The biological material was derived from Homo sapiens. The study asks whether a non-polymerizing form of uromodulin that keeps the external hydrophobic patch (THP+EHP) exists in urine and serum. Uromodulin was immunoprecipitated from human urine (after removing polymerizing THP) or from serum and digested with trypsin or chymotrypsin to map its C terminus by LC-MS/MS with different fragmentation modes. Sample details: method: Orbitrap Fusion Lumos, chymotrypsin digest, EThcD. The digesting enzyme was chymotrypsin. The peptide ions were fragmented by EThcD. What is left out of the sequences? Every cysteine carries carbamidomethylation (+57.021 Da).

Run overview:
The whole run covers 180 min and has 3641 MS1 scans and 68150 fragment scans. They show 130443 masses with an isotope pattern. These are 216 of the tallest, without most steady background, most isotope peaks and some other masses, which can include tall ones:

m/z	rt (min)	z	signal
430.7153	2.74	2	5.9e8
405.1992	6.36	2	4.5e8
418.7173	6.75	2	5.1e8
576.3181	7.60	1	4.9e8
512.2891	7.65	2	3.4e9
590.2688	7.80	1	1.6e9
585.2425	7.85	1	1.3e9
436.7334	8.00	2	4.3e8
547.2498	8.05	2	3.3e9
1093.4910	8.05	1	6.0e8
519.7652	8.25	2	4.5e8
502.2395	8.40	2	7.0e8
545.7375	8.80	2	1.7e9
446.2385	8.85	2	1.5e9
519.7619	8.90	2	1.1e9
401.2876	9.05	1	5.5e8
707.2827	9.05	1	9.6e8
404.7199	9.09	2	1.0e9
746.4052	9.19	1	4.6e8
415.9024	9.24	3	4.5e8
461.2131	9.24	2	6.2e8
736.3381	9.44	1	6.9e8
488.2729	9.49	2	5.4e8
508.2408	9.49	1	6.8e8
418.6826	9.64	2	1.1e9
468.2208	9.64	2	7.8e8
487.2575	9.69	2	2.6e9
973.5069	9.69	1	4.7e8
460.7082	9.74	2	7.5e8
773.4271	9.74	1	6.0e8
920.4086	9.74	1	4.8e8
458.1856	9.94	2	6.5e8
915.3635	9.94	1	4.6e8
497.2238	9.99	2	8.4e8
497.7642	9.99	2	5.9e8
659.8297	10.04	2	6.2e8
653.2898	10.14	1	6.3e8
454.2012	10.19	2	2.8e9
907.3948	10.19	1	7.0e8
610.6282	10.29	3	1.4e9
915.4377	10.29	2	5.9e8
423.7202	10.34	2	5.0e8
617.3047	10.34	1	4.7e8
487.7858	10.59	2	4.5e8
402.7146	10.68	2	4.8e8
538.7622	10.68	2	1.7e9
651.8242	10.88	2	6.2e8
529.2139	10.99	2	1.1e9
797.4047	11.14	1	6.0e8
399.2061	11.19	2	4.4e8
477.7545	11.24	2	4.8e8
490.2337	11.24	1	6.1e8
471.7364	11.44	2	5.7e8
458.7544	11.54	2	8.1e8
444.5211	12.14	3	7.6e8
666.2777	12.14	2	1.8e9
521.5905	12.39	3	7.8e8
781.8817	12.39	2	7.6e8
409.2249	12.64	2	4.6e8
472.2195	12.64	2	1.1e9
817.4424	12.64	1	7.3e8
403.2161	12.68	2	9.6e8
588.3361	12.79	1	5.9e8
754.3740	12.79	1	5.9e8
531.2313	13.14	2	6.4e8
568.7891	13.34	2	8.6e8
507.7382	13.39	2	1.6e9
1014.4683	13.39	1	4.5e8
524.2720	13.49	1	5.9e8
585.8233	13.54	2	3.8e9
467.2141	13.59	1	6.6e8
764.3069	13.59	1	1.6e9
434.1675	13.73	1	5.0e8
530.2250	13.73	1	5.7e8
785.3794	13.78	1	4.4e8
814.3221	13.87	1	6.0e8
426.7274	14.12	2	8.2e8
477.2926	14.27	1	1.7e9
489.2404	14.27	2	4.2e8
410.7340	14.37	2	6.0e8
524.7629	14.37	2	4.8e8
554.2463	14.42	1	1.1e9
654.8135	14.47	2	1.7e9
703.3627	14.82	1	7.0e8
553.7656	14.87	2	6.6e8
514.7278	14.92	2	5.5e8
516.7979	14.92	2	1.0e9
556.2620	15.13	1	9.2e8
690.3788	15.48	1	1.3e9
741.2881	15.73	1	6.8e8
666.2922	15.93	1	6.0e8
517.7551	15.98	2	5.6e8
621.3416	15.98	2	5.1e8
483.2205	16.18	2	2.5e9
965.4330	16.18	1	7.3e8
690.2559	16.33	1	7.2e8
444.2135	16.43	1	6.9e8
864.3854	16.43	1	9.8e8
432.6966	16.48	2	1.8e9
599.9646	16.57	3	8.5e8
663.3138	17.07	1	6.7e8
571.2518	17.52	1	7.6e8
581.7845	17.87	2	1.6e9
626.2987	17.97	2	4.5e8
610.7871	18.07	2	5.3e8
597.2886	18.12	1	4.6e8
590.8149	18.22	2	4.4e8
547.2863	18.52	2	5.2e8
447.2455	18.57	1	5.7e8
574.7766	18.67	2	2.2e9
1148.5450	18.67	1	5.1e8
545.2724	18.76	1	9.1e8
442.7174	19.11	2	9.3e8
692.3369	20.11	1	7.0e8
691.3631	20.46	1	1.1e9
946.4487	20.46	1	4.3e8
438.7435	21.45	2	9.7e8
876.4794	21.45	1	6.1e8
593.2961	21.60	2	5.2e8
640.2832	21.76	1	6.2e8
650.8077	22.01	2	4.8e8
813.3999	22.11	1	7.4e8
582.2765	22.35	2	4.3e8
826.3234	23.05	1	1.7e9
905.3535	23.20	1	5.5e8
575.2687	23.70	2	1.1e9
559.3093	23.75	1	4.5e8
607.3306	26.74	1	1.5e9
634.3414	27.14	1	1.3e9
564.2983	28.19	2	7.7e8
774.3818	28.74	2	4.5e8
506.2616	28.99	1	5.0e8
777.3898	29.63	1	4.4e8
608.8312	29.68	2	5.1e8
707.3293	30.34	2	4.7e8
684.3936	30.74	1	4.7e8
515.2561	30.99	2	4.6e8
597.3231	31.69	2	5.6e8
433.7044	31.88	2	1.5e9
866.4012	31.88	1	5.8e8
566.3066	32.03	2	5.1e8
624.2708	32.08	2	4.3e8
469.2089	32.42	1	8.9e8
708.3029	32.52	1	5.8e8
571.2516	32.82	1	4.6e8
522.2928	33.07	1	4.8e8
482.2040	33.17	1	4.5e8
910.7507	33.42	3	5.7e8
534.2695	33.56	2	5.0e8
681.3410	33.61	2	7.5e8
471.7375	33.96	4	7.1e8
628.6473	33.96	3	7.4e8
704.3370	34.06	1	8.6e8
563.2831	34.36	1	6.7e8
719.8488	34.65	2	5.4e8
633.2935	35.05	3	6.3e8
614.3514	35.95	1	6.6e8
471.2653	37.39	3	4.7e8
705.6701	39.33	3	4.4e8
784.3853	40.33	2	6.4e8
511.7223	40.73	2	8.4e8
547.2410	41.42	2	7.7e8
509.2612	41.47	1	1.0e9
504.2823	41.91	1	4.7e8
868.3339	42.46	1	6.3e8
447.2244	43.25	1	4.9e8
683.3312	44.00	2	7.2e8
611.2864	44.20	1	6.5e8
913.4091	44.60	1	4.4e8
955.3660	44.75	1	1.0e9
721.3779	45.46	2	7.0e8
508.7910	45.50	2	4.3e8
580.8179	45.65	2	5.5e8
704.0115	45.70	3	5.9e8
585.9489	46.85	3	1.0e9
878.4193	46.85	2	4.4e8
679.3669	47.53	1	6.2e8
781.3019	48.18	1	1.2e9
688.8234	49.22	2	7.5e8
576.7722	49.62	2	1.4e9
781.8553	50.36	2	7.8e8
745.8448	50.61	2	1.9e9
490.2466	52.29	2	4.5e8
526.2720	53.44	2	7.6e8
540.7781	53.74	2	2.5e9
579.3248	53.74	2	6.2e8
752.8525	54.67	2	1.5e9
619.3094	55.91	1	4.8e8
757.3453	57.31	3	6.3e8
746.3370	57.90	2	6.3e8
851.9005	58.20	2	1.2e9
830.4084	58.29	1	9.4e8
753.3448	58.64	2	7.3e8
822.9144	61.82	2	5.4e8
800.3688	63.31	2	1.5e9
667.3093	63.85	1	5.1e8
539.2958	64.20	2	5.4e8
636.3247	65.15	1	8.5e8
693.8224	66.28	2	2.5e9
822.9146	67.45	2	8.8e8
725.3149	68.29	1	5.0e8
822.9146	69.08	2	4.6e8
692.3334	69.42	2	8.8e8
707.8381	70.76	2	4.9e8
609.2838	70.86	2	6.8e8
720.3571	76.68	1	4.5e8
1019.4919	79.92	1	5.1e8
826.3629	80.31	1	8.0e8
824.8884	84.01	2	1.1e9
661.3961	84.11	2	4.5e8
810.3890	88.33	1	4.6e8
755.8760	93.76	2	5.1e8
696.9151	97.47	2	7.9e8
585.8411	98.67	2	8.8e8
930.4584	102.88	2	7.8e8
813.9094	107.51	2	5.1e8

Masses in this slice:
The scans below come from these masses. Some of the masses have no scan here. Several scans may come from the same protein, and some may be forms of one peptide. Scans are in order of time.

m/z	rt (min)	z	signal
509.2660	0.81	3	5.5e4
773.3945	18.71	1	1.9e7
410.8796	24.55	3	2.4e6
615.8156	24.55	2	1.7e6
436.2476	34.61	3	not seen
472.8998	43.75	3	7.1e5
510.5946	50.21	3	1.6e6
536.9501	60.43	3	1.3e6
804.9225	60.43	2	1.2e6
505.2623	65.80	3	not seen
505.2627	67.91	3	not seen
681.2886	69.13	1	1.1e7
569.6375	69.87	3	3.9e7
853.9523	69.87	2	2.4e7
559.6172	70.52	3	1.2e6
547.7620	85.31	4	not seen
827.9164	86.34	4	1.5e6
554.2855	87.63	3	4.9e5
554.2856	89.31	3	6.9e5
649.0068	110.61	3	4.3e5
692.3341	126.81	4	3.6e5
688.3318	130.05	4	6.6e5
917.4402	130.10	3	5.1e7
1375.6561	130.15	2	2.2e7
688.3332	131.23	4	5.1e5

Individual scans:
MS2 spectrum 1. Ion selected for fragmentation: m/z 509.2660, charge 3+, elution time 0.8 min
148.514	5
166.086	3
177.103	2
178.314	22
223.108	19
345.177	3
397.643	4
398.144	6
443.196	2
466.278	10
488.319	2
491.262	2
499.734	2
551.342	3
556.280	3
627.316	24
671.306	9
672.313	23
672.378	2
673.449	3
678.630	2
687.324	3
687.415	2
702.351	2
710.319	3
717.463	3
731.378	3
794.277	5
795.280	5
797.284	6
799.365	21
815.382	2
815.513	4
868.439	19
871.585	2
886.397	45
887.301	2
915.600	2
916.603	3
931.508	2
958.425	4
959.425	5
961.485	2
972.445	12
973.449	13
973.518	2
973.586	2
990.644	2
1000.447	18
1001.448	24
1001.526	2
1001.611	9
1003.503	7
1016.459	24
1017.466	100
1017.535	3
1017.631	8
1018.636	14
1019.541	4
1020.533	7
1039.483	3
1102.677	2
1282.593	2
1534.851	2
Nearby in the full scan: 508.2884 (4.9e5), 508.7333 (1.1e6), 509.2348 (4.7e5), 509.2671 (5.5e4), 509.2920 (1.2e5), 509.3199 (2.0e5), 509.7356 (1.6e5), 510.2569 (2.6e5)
Peak annotations: none made
Candidates, best first: not identified

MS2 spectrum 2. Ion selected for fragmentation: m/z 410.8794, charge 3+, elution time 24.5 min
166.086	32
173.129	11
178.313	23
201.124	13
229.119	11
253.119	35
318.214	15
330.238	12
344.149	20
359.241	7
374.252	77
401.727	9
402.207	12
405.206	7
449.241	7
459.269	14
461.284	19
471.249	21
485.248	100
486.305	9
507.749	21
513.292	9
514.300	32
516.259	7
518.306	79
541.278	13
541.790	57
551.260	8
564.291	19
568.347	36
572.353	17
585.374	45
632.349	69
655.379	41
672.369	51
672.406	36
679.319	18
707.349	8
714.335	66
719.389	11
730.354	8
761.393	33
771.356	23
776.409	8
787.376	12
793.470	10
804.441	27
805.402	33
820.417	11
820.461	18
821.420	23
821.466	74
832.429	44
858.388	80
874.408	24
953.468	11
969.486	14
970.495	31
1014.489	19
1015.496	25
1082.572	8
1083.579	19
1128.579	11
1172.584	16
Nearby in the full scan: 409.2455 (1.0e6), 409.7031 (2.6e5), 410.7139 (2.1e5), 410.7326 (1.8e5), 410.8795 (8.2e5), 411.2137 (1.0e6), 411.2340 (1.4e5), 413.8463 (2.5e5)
Peak annotations: 166.086 y_1, 730.354 y_6, 787.376 y_7, 874.408 y_8, 471.249 z_4, 714.335 z_6, 771.356 z_7, 858.388 z_8, 1014.489 z_9, 507.749 z_9++, 564.291 z_10++, 201.124 b_2, 374.252 c_3, 461.284 c_4, 518.306 c_5, 632.349 c_6, 761.393 c_7, 832.429 c_8, 969.486 c_9, 485.248 c_9++, 1082.572 c_10, 541.790 c_10++, 1015.496 z_9+H, 1128.579 z_10+H, 173.129 a_2, 405.206 parent-NH3+++
Candidates, best first:
#1 SIRSGNEAHLF (confident, 99%)

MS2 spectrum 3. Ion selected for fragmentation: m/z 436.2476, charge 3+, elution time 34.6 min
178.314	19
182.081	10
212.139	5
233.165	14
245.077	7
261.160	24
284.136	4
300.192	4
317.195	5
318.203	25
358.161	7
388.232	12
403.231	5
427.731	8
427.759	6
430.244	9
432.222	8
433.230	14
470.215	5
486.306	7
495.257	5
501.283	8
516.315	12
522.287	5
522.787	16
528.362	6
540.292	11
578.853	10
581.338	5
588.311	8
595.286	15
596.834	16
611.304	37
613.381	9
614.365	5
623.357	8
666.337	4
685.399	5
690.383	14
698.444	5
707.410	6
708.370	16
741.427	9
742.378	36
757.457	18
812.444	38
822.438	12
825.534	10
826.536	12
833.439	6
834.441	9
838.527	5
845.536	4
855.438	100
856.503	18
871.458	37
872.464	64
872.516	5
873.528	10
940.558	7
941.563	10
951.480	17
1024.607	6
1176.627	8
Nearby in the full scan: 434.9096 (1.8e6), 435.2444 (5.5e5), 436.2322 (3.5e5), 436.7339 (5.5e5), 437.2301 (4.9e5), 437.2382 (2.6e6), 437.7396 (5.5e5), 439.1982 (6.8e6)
Peak annotations: 486.306 z_4, 838.527 z_7, 1024.607 z_8, 581.338 z_9++, 284.136 c_2, 470.215 c_3, 666.337 c_5, 822.438 c_6, 951.480 c_7, 540.292 c_8++, 596.834 c_9++, 430.244 parent-H2O+++
Candidates, best first:
#1 EHWVPREKIL (probable, 90%)

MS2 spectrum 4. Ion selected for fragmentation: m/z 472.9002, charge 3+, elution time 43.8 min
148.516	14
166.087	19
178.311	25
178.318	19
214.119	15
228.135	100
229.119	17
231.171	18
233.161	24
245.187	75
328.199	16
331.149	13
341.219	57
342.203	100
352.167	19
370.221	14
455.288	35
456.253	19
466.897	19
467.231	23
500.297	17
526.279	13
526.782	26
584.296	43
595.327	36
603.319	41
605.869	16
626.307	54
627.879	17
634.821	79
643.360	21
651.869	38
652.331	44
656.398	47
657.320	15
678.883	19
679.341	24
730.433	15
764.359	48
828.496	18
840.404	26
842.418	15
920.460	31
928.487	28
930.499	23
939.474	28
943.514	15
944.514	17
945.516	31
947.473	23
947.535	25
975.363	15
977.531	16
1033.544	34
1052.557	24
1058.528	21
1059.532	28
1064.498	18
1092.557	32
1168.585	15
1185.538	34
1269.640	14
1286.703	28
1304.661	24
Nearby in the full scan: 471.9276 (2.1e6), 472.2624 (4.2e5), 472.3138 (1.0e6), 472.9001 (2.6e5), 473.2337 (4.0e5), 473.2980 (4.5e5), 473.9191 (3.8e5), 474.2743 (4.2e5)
Peak annotations: 166.087 y_1, 1064.498 y_9, 1185.538 z_10, 657.320 z_11++, 626.307 b_11++, 233.161 c_2, 370.221 c_3, 840.404 c_7, 939.474 c_8, 1052.557 c_9, 526.782 c_9++, 584.296 c_10++, 634.821 c_11++, 466.897 parent-H2O+++, 342.203 EVL internal, 467.231 parent-H2O+++ M+1
Candidates, best first:
#1 SKHM[+15.9949]PPEVLDTF (confident, 99%)

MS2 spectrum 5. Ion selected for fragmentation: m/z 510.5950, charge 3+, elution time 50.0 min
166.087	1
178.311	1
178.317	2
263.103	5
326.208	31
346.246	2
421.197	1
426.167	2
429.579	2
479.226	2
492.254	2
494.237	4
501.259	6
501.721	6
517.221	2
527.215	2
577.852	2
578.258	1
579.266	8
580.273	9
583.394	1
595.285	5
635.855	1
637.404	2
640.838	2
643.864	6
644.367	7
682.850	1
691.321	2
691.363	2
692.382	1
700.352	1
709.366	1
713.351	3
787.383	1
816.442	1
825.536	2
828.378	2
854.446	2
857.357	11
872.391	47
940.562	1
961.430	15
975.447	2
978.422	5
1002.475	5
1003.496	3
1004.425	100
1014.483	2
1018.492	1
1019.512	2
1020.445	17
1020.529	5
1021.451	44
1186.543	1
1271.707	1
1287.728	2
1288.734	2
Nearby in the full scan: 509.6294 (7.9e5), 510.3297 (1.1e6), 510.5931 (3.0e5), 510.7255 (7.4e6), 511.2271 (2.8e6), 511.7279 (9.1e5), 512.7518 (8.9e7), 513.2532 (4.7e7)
Relative to scan 4, the neutral mass is about 113.08 Da heavier. The peaks in common include scan 4's y_1. Moved by the same mass, divided by the ion's charge: that scan's b_11++ to 682.850 (b_12++ here), c_2 to 346.246 (c_3 here), c_10++ to 640.838 (c_11++ here), c_11++ to 691.363 (c_12++ here).
Peak annotations: 166.087 y_1, 479.226 z_4, 682.850 b_12++, 346.246 c_3, 640.838 c_11++, 691.363 c_12++, 1186.543 z_10+H
Candidates, best first:
#1 LSKHM[+15.9949]PPEVLDTF (likely, 80%)

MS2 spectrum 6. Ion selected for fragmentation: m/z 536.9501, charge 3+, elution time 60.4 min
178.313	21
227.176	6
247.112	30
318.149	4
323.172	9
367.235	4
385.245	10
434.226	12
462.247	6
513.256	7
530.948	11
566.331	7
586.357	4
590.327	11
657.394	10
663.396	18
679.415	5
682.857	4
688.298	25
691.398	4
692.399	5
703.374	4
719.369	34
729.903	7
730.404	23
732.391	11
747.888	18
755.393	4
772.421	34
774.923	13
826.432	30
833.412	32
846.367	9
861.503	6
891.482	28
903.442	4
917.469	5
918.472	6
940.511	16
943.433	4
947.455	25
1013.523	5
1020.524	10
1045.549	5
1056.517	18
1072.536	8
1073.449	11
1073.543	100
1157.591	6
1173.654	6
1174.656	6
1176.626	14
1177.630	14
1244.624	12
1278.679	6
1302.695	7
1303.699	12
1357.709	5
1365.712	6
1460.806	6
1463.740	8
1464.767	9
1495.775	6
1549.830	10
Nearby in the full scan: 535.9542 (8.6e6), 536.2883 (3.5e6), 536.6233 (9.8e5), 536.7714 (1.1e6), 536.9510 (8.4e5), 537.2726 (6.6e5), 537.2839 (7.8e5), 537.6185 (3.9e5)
Peak annotations: 566.331 y_5, 679.415 y_6, 663.396 z_6, 891.482 z_8, 1020.524 z_9, 1176.626 z_10, 682.857 z_12++, 732.391 z_13++, 434.226 c_4, 590.327 c_5, 719.369 c_6, 833.412 c_7, 947.455 c_8, 1157.591 c_10, 1244.624 c_11, 1357.709 c_12, 747.888 c_13++, 367.235 z_3+H, 1177.630 z_10+H, 1278.679 z_11+H, 1365.712 z_12+H, 513.256 b_9-H2O++, 530.948 parent-H2O+++
Candidates, best first:
#1 EVSTRENNLPSLHL (confident, 99%)

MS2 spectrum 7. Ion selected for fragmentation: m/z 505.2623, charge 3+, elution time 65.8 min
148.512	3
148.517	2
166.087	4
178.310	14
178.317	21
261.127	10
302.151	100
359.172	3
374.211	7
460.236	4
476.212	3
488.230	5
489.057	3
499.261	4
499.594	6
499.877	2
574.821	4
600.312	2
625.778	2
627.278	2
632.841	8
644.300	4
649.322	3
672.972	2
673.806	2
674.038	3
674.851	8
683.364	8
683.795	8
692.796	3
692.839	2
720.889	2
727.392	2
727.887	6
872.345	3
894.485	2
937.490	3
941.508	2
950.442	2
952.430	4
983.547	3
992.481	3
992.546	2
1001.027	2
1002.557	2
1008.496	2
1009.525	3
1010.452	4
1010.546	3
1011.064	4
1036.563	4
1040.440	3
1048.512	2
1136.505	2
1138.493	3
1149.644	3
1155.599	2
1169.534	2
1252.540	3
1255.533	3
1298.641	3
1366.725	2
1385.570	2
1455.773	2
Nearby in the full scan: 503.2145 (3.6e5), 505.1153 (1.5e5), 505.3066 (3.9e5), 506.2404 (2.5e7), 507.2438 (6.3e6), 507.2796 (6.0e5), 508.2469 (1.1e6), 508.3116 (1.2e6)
Against scan 4, the neutral mass is about 97.09 Da heavier. Recurring here: that scan's y_1. Shifted by that mass, divided by the ion's charge: scan 4's b_11++ to 674.851 (b_12++ here), c_7 to 937.490 (c_8 here), c_8 to 1036.563 (c_9 here), c_9 to 1149.644 (c_10 here), c_10++ to 632.841 (c_11++ here).
Peak annotations: 166.087 y_1, 1048.512 y_9, 1169.534 z_10, 649.322 z_11++, 692.839 z_12++, 674.851 b_12++, 937.490 c_8, 1036.563 c_9, 1149.644 c_10, 632.841 c_11++, 683.364 c_12++, 1298.641 z_11+H, 499.261 parent-H2O+++, 499.594 parent-H2O+++ M+1
Candidates, best first:
#1 LSKHMPPEVLDTF (confident, 99%)

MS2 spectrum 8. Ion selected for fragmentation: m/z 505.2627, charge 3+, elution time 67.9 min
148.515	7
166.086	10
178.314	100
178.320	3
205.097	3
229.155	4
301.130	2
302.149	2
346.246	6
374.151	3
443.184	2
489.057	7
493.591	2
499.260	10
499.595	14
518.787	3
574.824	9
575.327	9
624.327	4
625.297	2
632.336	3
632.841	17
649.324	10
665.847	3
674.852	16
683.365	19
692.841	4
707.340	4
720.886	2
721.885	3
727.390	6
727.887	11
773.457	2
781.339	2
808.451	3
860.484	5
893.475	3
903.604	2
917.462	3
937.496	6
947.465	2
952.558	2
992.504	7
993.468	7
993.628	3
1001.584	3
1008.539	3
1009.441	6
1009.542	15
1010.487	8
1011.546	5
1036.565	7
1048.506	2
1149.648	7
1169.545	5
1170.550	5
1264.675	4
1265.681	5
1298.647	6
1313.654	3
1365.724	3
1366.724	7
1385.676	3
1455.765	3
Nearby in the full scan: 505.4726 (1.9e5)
Same precursor as scan 7, but 2 min later. The peaks in common include scan 7's c_10, c_11++, c_12++, y_1, y_9, z_10, z_11++ and z_12++.
Peak annotations: 166.086 y_1, 917.462 y_8, 1048.506 y_9, 1313.654 y_11, 707.340 z_6, 1169.545 z_10, 649.324 z_11++, 692.841 z_12++, 624.327 b_11++, 674.852 b_12++, 346.246 c_3, 808.451 c_7, 937.496 c_8, 1036.565 c_9, 518.787 c_9++, 1149.648 c_10, 575.327 c_10++, 1264.675 c_11, 632.841 c_11++, 1365.724 c_12, 683.365 c_12++, 1170.550 z_10+H, 1298.647 z_11+H, 1385.676 z_12+H, 665.847 b_12-H2O++, 499.260 parent-H2O+++, 499.595 parent-H2O+++ M+1, 1265.681 c_11 M+1
Candidates, best first:
#1 LSKHMPPEVLDTF (confident, 99%)

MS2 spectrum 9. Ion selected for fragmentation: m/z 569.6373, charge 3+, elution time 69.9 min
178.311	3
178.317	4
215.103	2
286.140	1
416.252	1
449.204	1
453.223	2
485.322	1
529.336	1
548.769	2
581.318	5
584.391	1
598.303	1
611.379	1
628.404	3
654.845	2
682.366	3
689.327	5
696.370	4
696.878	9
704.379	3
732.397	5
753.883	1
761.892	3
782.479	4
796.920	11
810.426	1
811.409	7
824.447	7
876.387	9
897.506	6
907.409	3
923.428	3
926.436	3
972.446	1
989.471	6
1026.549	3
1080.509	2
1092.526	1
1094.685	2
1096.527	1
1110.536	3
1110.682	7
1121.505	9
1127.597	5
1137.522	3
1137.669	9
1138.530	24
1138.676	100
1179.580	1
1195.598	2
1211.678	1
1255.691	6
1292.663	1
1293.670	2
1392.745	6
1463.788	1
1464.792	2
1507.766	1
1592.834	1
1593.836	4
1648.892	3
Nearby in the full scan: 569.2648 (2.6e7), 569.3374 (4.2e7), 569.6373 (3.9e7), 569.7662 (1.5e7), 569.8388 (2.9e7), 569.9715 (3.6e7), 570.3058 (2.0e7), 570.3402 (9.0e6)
Peak annotations: 1096.527 y_10, 548.769 y_10++, 1195.598 y_11, 598.303 y_11++, 654.845 y_12++, 704.379 y_13++, 761.892 y_14++, 453.223 z_4, 581.318 z_5, 682.366 z_6, 811.409 z_7, 926.436 z_8, 1080.509 z_10, 1179.580 z_11, 1292.663 z_12, 696.370 z_13++, 753.883 z_14++, 810.426 z_15++, 611.379 b_6, 416.252 c_4, 529.336 c_5, 628.404 c_6, 782.479 c_8, 897.506 c_9, 1026.549 c_10, 1127.597 c_11, 1255.691 c_12, 1392.745 c_13, 696.878 c_13++, 1463.788 c_14, 732.397 c_14++, 1592.834 c_15, 796.920 c_15++, 1293.670 z_12+H, 1507.766 z_14+H, 1464.792 c_14 M+1
Candidates, best first:
#1 ALDVIVGPDETKHAEL (confident, 99%)

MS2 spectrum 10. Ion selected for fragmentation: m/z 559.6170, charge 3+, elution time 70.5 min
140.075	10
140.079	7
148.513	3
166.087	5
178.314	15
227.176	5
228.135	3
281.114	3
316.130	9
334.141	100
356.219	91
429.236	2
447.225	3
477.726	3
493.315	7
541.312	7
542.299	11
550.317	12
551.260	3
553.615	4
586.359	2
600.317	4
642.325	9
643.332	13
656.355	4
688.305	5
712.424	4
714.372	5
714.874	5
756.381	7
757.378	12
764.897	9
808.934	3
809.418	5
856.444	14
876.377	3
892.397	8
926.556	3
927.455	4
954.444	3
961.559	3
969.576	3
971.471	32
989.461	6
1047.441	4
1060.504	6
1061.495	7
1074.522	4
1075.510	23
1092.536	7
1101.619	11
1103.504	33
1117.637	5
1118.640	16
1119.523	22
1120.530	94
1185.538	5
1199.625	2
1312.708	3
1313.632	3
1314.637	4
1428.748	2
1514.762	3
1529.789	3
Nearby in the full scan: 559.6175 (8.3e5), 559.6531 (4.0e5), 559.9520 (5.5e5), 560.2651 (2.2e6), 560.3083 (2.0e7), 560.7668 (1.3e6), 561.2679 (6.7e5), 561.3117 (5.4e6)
Compared with scan 4, the neutral mass is about 260.15 Da heavier. Shared peaks include that scan's y_1 and z_10. Moved by the same mass, divided by the ion's charge: scan 4's b_11++ to 756.381 (b_13++ here), c_2 to 493.315 (c_4 here), c_8 to 1199.625 (c_10 here), c_9 to 1312.708 (c_11 here), c_10++ to 714.372 (c_12++ here).
Peak annotations: 166.087 y_1, 1185.538 z_10, 1313.632 z_11, 757.378 z_13++, 756.381 b_13++, 493.315 c_4, 1199.625 c_10, 600.317 c_10++, 1312.708 c_11, 714.372 c_12++, 764.897 c_13++, 1314.637 z_11+H, 1514.762 z_13+H, 553.615 parent-H2O+++, 714.874 c_12++ M+1
Candidates, best first:
#1 FLSKHM[+15.9949]PPEVLDTF (probable, 90%)

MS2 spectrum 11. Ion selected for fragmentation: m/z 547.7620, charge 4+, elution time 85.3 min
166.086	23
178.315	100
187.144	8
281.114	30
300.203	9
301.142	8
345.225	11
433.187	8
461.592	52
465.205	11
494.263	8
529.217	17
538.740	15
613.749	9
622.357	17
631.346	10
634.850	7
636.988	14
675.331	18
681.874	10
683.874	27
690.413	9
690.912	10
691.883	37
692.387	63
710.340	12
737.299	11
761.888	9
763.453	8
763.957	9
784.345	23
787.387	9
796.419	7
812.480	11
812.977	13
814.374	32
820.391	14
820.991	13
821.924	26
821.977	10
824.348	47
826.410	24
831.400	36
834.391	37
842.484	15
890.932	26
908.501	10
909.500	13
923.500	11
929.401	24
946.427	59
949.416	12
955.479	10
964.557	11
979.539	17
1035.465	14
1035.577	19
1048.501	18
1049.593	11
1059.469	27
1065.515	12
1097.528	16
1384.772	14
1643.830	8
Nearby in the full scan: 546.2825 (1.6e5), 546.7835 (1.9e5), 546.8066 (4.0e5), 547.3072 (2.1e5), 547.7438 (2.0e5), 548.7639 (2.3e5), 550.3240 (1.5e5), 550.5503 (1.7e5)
Peak annotations: 613.749 z_9++, 784.345 z_12++, 494.263 c_4, 622.357 c_5, 681.874 c_11++, 761.888 c_12++, 826.410 c_13++, 890.932 c_14++, 636.988 c_15+++, 675.331 c_16+++, 187.144 a_2
Candidates, best first:
#1 TIDFKDILERNCEEKDY (probable, 90%)

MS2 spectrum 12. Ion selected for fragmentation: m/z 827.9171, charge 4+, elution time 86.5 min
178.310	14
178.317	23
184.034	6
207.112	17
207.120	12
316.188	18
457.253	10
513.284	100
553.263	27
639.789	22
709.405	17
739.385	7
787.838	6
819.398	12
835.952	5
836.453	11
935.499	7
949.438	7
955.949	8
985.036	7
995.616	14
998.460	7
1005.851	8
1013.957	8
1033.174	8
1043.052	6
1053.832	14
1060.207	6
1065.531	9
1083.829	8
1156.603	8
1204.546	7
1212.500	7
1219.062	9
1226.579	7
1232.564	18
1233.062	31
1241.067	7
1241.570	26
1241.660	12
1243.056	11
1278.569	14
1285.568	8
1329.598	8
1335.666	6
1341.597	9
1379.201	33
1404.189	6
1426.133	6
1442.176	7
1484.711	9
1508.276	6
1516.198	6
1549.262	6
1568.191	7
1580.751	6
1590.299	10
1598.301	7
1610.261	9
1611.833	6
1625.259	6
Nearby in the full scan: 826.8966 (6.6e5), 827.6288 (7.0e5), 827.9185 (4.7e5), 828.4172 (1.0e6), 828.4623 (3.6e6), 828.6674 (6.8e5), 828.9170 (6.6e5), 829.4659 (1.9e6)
Peak annotations: 835.952 z_15++, 935.499 z_17++, 985.036 z_18++, 1156.603 z_21++, 1379.201 z_25++, 553.263 c_4, 998.460 c_8, 1226.579 c_10, 1341.597 c_11, 955.949 c_16++, 1335.666 c_24++, 1404.189 c_25++, 1065.531 c_28+++, 1580.751 b_28-NH3++, 836.453 z_15++ M+1
Candidates, best first:
#1 DYEKNPAYEVDVQARDLGPNPIPAHCKVL (probable, 90%)

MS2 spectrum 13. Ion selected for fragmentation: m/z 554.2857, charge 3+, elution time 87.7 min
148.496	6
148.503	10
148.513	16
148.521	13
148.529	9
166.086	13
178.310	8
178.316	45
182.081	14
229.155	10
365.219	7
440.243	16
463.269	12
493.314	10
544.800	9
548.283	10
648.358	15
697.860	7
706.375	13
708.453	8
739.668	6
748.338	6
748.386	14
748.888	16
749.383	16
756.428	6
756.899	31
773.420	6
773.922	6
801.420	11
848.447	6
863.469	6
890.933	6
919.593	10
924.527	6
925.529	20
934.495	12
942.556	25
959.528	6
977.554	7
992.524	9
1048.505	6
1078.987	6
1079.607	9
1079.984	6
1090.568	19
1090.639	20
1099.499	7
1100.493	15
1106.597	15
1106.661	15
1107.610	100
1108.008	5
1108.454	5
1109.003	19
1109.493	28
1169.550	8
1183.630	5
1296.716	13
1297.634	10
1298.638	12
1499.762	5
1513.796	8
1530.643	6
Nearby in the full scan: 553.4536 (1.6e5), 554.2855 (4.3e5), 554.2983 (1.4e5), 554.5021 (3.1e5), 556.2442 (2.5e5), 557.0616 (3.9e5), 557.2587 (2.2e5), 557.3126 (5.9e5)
Against scan 10, this peptide measures about 15.99 Da lighter. The peaks in common include scan 10's c_4 and y_1. Shifted by that mass, divided by the ion's charge: that scan's b_13++ to 748.386, c_10 to 1183.630, c_11 to 1296.716, c_12++ to 706.375, c_13++ to 756.899.
Peak annotations: 166.086 y_1, 1048.505 y_9, 1169.550 z_10, 1297.634 z_11, 749.383 z_13++, 697.860 b_12++, 748.386 b_13++, 365.219 c_3, 493.314 c_4, 1183.630 c_10, 1296.716 c_11, 706.375 c_12++, 756.899 c_13++, 1298.638 z_11+H, 548.283 parent-H2O+++, 748.888 b_13++ M+1
Candidates, best first:
#1 FLSKHMPPEVLDTF (confident, 99%)

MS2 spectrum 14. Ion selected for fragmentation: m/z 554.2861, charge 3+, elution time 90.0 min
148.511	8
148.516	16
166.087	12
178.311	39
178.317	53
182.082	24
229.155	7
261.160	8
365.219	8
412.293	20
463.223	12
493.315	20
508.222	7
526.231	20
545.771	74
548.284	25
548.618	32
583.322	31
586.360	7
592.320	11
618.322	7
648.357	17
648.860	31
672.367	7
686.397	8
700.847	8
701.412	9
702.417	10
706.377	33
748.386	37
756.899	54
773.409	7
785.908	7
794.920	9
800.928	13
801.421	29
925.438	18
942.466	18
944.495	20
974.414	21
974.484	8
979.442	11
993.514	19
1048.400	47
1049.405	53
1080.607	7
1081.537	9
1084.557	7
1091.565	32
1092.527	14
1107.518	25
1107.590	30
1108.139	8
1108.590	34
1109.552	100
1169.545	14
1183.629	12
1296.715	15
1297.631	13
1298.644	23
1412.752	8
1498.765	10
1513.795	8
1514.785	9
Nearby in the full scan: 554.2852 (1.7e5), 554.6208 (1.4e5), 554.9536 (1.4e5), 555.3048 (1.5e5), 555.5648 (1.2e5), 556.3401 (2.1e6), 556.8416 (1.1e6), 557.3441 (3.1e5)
The same precursor as scan 13, but 2 min later. Shared peaks include that scan's c_4, c_10, c_11, c_12++, c_13++, y_1, z_10 and z_11.
Peak annotations: 166.087 y_1, 700.847 y_12++, 1169.545 z_10, 1297.631 z_11, 261.160 b_2, 748.386 b_13++, 365.219 c_3, 493.315 c_4, 1084.557 c_9, 1183.629 c_10, 592.320 c_10++, 1296.715 c_11, 648.860 c_11++, 706.377 c_12++, 756.899 c_13++, 1298.644 z_11+H, 1498.765 z_13+H, 548.284 parent-H2O+++, 548.618 parent-H2O+++ M+1
Candidates, best first:
#1 FLSKHMPPEVLDTF (confident, 99%)

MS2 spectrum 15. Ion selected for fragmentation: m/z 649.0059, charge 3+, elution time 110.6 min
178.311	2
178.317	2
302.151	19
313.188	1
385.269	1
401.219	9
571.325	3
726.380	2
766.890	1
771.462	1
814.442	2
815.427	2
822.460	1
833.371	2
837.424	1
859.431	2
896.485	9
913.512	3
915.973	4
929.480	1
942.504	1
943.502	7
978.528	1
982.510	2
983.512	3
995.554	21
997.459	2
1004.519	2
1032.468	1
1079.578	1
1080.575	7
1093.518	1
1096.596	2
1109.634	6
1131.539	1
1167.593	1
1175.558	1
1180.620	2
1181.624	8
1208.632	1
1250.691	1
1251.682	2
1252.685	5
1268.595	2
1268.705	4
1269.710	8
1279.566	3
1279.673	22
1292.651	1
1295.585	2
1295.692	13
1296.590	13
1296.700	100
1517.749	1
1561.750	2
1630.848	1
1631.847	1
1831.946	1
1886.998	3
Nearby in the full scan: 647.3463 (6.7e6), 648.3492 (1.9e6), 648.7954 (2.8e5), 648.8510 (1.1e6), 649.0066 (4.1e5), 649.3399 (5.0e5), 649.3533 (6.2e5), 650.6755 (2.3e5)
Peak annotations: 766.890 y_14++, 385.269 z_3, 1175.558 z_11, 815.427 z_15++, 929.480 z_17++, 771.462 c_7, 1080.575 c_10, 1292.651 c_12, 1561.750 c_15, 859.431 c_16++, 915.973 c_17++, 1004.519 z_9+H, 1630.848 z_15+H, 942.504 c_9-H, 1631.847 z_15+H M+1
Candidates, best first:
#1 AVELEVLDGHDPDPGRLL (probable, 90%)

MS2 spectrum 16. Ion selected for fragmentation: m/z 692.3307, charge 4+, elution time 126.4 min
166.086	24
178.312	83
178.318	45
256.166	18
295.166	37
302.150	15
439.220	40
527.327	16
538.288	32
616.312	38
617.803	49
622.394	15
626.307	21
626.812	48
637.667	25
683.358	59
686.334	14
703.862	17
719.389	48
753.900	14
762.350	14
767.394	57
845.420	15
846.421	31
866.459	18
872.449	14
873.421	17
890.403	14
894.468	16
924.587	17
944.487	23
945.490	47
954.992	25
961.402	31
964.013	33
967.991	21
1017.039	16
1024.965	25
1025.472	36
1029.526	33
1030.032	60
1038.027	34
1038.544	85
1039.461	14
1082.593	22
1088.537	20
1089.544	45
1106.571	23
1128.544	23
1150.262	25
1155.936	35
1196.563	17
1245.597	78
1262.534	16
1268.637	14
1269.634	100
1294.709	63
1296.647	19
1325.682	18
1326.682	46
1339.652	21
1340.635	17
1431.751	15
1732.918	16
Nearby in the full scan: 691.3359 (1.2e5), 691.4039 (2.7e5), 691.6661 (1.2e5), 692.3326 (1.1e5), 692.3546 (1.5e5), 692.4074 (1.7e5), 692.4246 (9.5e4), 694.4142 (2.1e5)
Peak annotations: 166.086 y_1, 961.402 z_8, 1262.534 z_11, 719.389 c_6, 703.862 c_12++, 967.991 c_17++, 1245.597 c_22++
Candidates, best first:
#1 M[+15.9949]ISRTPEVTCVVVDVSQDDPEVQF (probable, 90%)

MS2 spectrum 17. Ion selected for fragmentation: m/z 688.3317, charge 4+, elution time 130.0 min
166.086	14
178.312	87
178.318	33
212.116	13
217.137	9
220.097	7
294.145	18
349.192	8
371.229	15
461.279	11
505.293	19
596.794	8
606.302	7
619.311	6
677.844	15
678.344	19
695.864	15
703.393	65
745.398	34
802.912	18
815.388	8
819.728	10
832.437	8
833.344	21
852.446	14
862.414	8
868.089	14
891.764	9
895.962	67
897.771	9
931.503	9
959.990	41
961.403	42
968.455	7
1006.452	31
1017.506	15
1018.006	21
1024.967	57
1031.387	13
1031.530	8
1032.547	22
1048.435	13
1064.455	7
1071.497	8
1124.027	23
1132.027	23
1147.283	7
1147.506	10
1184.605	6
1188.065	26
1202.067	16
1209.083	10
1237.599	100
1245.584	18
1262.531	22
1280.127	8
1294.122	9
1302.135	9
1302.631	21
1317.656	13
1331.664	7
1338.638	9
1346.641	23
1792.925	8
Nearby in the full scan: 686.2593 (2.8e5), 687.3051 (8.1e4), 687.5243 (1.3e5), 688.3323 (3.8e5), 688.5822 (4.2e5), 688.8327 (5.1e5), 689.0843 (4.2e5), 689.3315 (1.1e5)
Relative to scan 16, this peptide measures about 16.00 Da lighter. Shared peaks include scan 16's y_1, z_8 and z_11. Moved by the same mass, divided by the ion's charge: scan 16's c_6 to 703.393, c_12++ to 695.864, c_17++ to 959.990, c_22++ to 1237.599.
Peak annotations: 166.086 y_1, 294.145 y_2, 619.311 y_5, 1064.455 y_9, 833.344 z_7, 961.403 z_8, 1048.435 z_9, 1147.506 z_10, 1262.531 z_11, 1202.067 z_21++, 1245.584 z_22++, 1302.135 z_23++, 349.192 c_3, 505.293 c_4, 703.393 c_6, 832.437 c_7, 931.503 c_8, 1032.547 c_9, 596.794 c_10++, 695.864 c_12++, 745.398 c_13++, 802.912 c_14++, 852.446 c_15++, 895.962 c_16++, 959.990 c_17++, 1017.506 c_18++, 1188.065 c_21++, 1237.599 c_22++, 678.344 b_12-H2O++, 217.137 a_2, 1018.006 c_18++ M+1, 1302.631 z_23++ M+1
Candidates, best first:
#1 MISRTPEVTCVVVDVSQDDPEVQF (confident, 99%)

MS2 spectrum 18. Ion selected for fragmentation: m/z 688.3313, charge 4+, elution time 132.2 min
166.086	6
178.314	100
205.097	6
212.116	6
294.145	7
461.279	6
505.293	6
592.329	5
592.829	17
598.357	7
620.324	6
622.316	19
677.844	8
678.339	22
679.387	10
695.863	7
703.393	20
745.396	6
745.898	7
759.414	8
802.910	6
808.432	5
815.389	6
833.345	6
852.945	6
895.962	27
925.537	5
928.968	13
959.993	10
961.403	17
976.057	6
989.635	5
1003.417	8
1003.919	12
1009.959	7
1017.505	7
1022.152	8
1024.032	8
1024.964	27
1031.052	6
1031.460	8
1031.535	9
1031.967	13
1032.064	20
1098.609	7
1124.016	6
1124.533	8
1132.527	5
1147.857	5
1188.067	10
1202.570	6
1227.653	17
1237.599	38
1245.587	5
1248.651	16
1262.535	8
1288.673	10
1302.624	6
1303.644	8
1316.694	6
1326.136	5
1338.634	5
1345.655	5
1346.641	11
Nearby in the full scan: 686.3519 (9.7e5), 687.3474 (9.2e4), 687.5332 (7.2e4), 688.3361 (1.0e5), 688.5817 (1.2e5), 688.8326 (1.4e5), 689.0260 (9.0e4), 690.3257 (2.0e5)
Same precursor as scan 17, but 2 min later. Recurring here: that scan's c_21++, c_22++, y_1, y_2, z_7, z_8, z_11 and z_22++.
Peak annotations: 166.086 y_1, 294.145 y_2, 833.345 z_7, 961.403 z_8, 1262.535 z_11, 1245.587 z_22++, 505.293 c_4, 703.393 c_6, 695.863 c_12++, 745.396 c_13++, 802.910 c_14++, 895.962 c_16++, 959.993 c_17++, 1017.505 c_18++, 1188.067 c_21++, 1237.599 c_22++, 678.339 b_12-H2O++, 745.898 c_13++ M+1
Candidates, best first:
#1 MISRTPEVTCVVVDVSQDDPEVQF (confident, 99%)

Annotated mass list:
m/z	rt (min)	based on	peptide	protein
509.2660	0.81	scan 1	unlabelled	-
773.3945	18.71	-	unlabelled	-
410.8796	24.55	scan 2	SIRSGNEAHLF	PCDH12
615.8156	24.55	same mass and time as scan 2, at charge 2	SIRSGNEAHLF	PCDH12
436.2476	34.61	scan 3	EHWVPREKIL	UGDH
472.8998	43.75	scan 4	SKHM[+15.9949]PPEVLDTF	PCDH12
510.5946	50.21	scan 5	LSKHM[+15.9949]PPEVLDTF (uncertain)	PCDH12, if the peptide is right
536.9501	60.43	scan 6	EVSTRENNLPSLHL	PCDH12
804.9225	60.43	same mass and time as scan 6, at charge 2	EVSTRENNLPSLHL	PCDH12
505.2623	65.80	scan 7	LSKHMPPEVLDTF	PCDH12
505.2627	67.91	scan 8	LSKHMPPEVLDTF	PCDH12
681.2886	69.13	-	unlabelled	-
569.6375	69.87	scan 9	ALDVIVGPDETKHAEL	PCDH12
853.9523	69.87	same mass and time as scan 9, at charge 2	ALDVIVGPDETKHAEL	PCDH12
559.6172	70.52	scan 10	FLSKHM[+15.9949]PPEVLDTF	PCDH12
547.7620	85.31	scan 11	TIDFKDILERNCEEKDY	SORT1
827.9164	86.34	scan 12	DYEKNPAYEVDVQARDLGPNPIPAHCKVL	PCDH12
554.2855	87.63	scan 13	FLSKHMPPEVLDTF	PCDH12
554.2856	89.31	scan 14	FLSKHMPPEVLDTF	PCDH12
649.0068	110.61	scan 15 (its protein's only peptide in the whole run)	AVELEVLDGHDPDPGRLL	ACOT1 (or a close relative) (rests on one peptide)
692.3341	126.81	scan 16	M[+15.9949]ISRTPEVTCVVVDVSQDDPEVQF	-
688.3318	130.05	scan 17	MISRTPEVTCVVVDVSQDDPEVQF	-
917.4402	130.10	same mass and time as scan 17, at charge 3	MISRTPEVTCVVVDVSQDDPEVQF	-
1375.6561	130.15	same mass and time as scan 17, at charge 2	MISRTPEVTCVVVDVSQDDPEVQF	-
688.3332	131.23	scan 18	MISRTPEVTCVVVDVSQDDPEVQF	-

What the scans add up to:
- Scans 2, 4, 6, 7, 8, 9, 10, 12, 13 and 14: 7 peptides of Protocadherin-12 (PCDH12, Q9NPG4). These scans cover residues 181-196, 282-295, 311-339, 466-479 and 637-647 of its 1184 residues. Scan 5 may belong here too.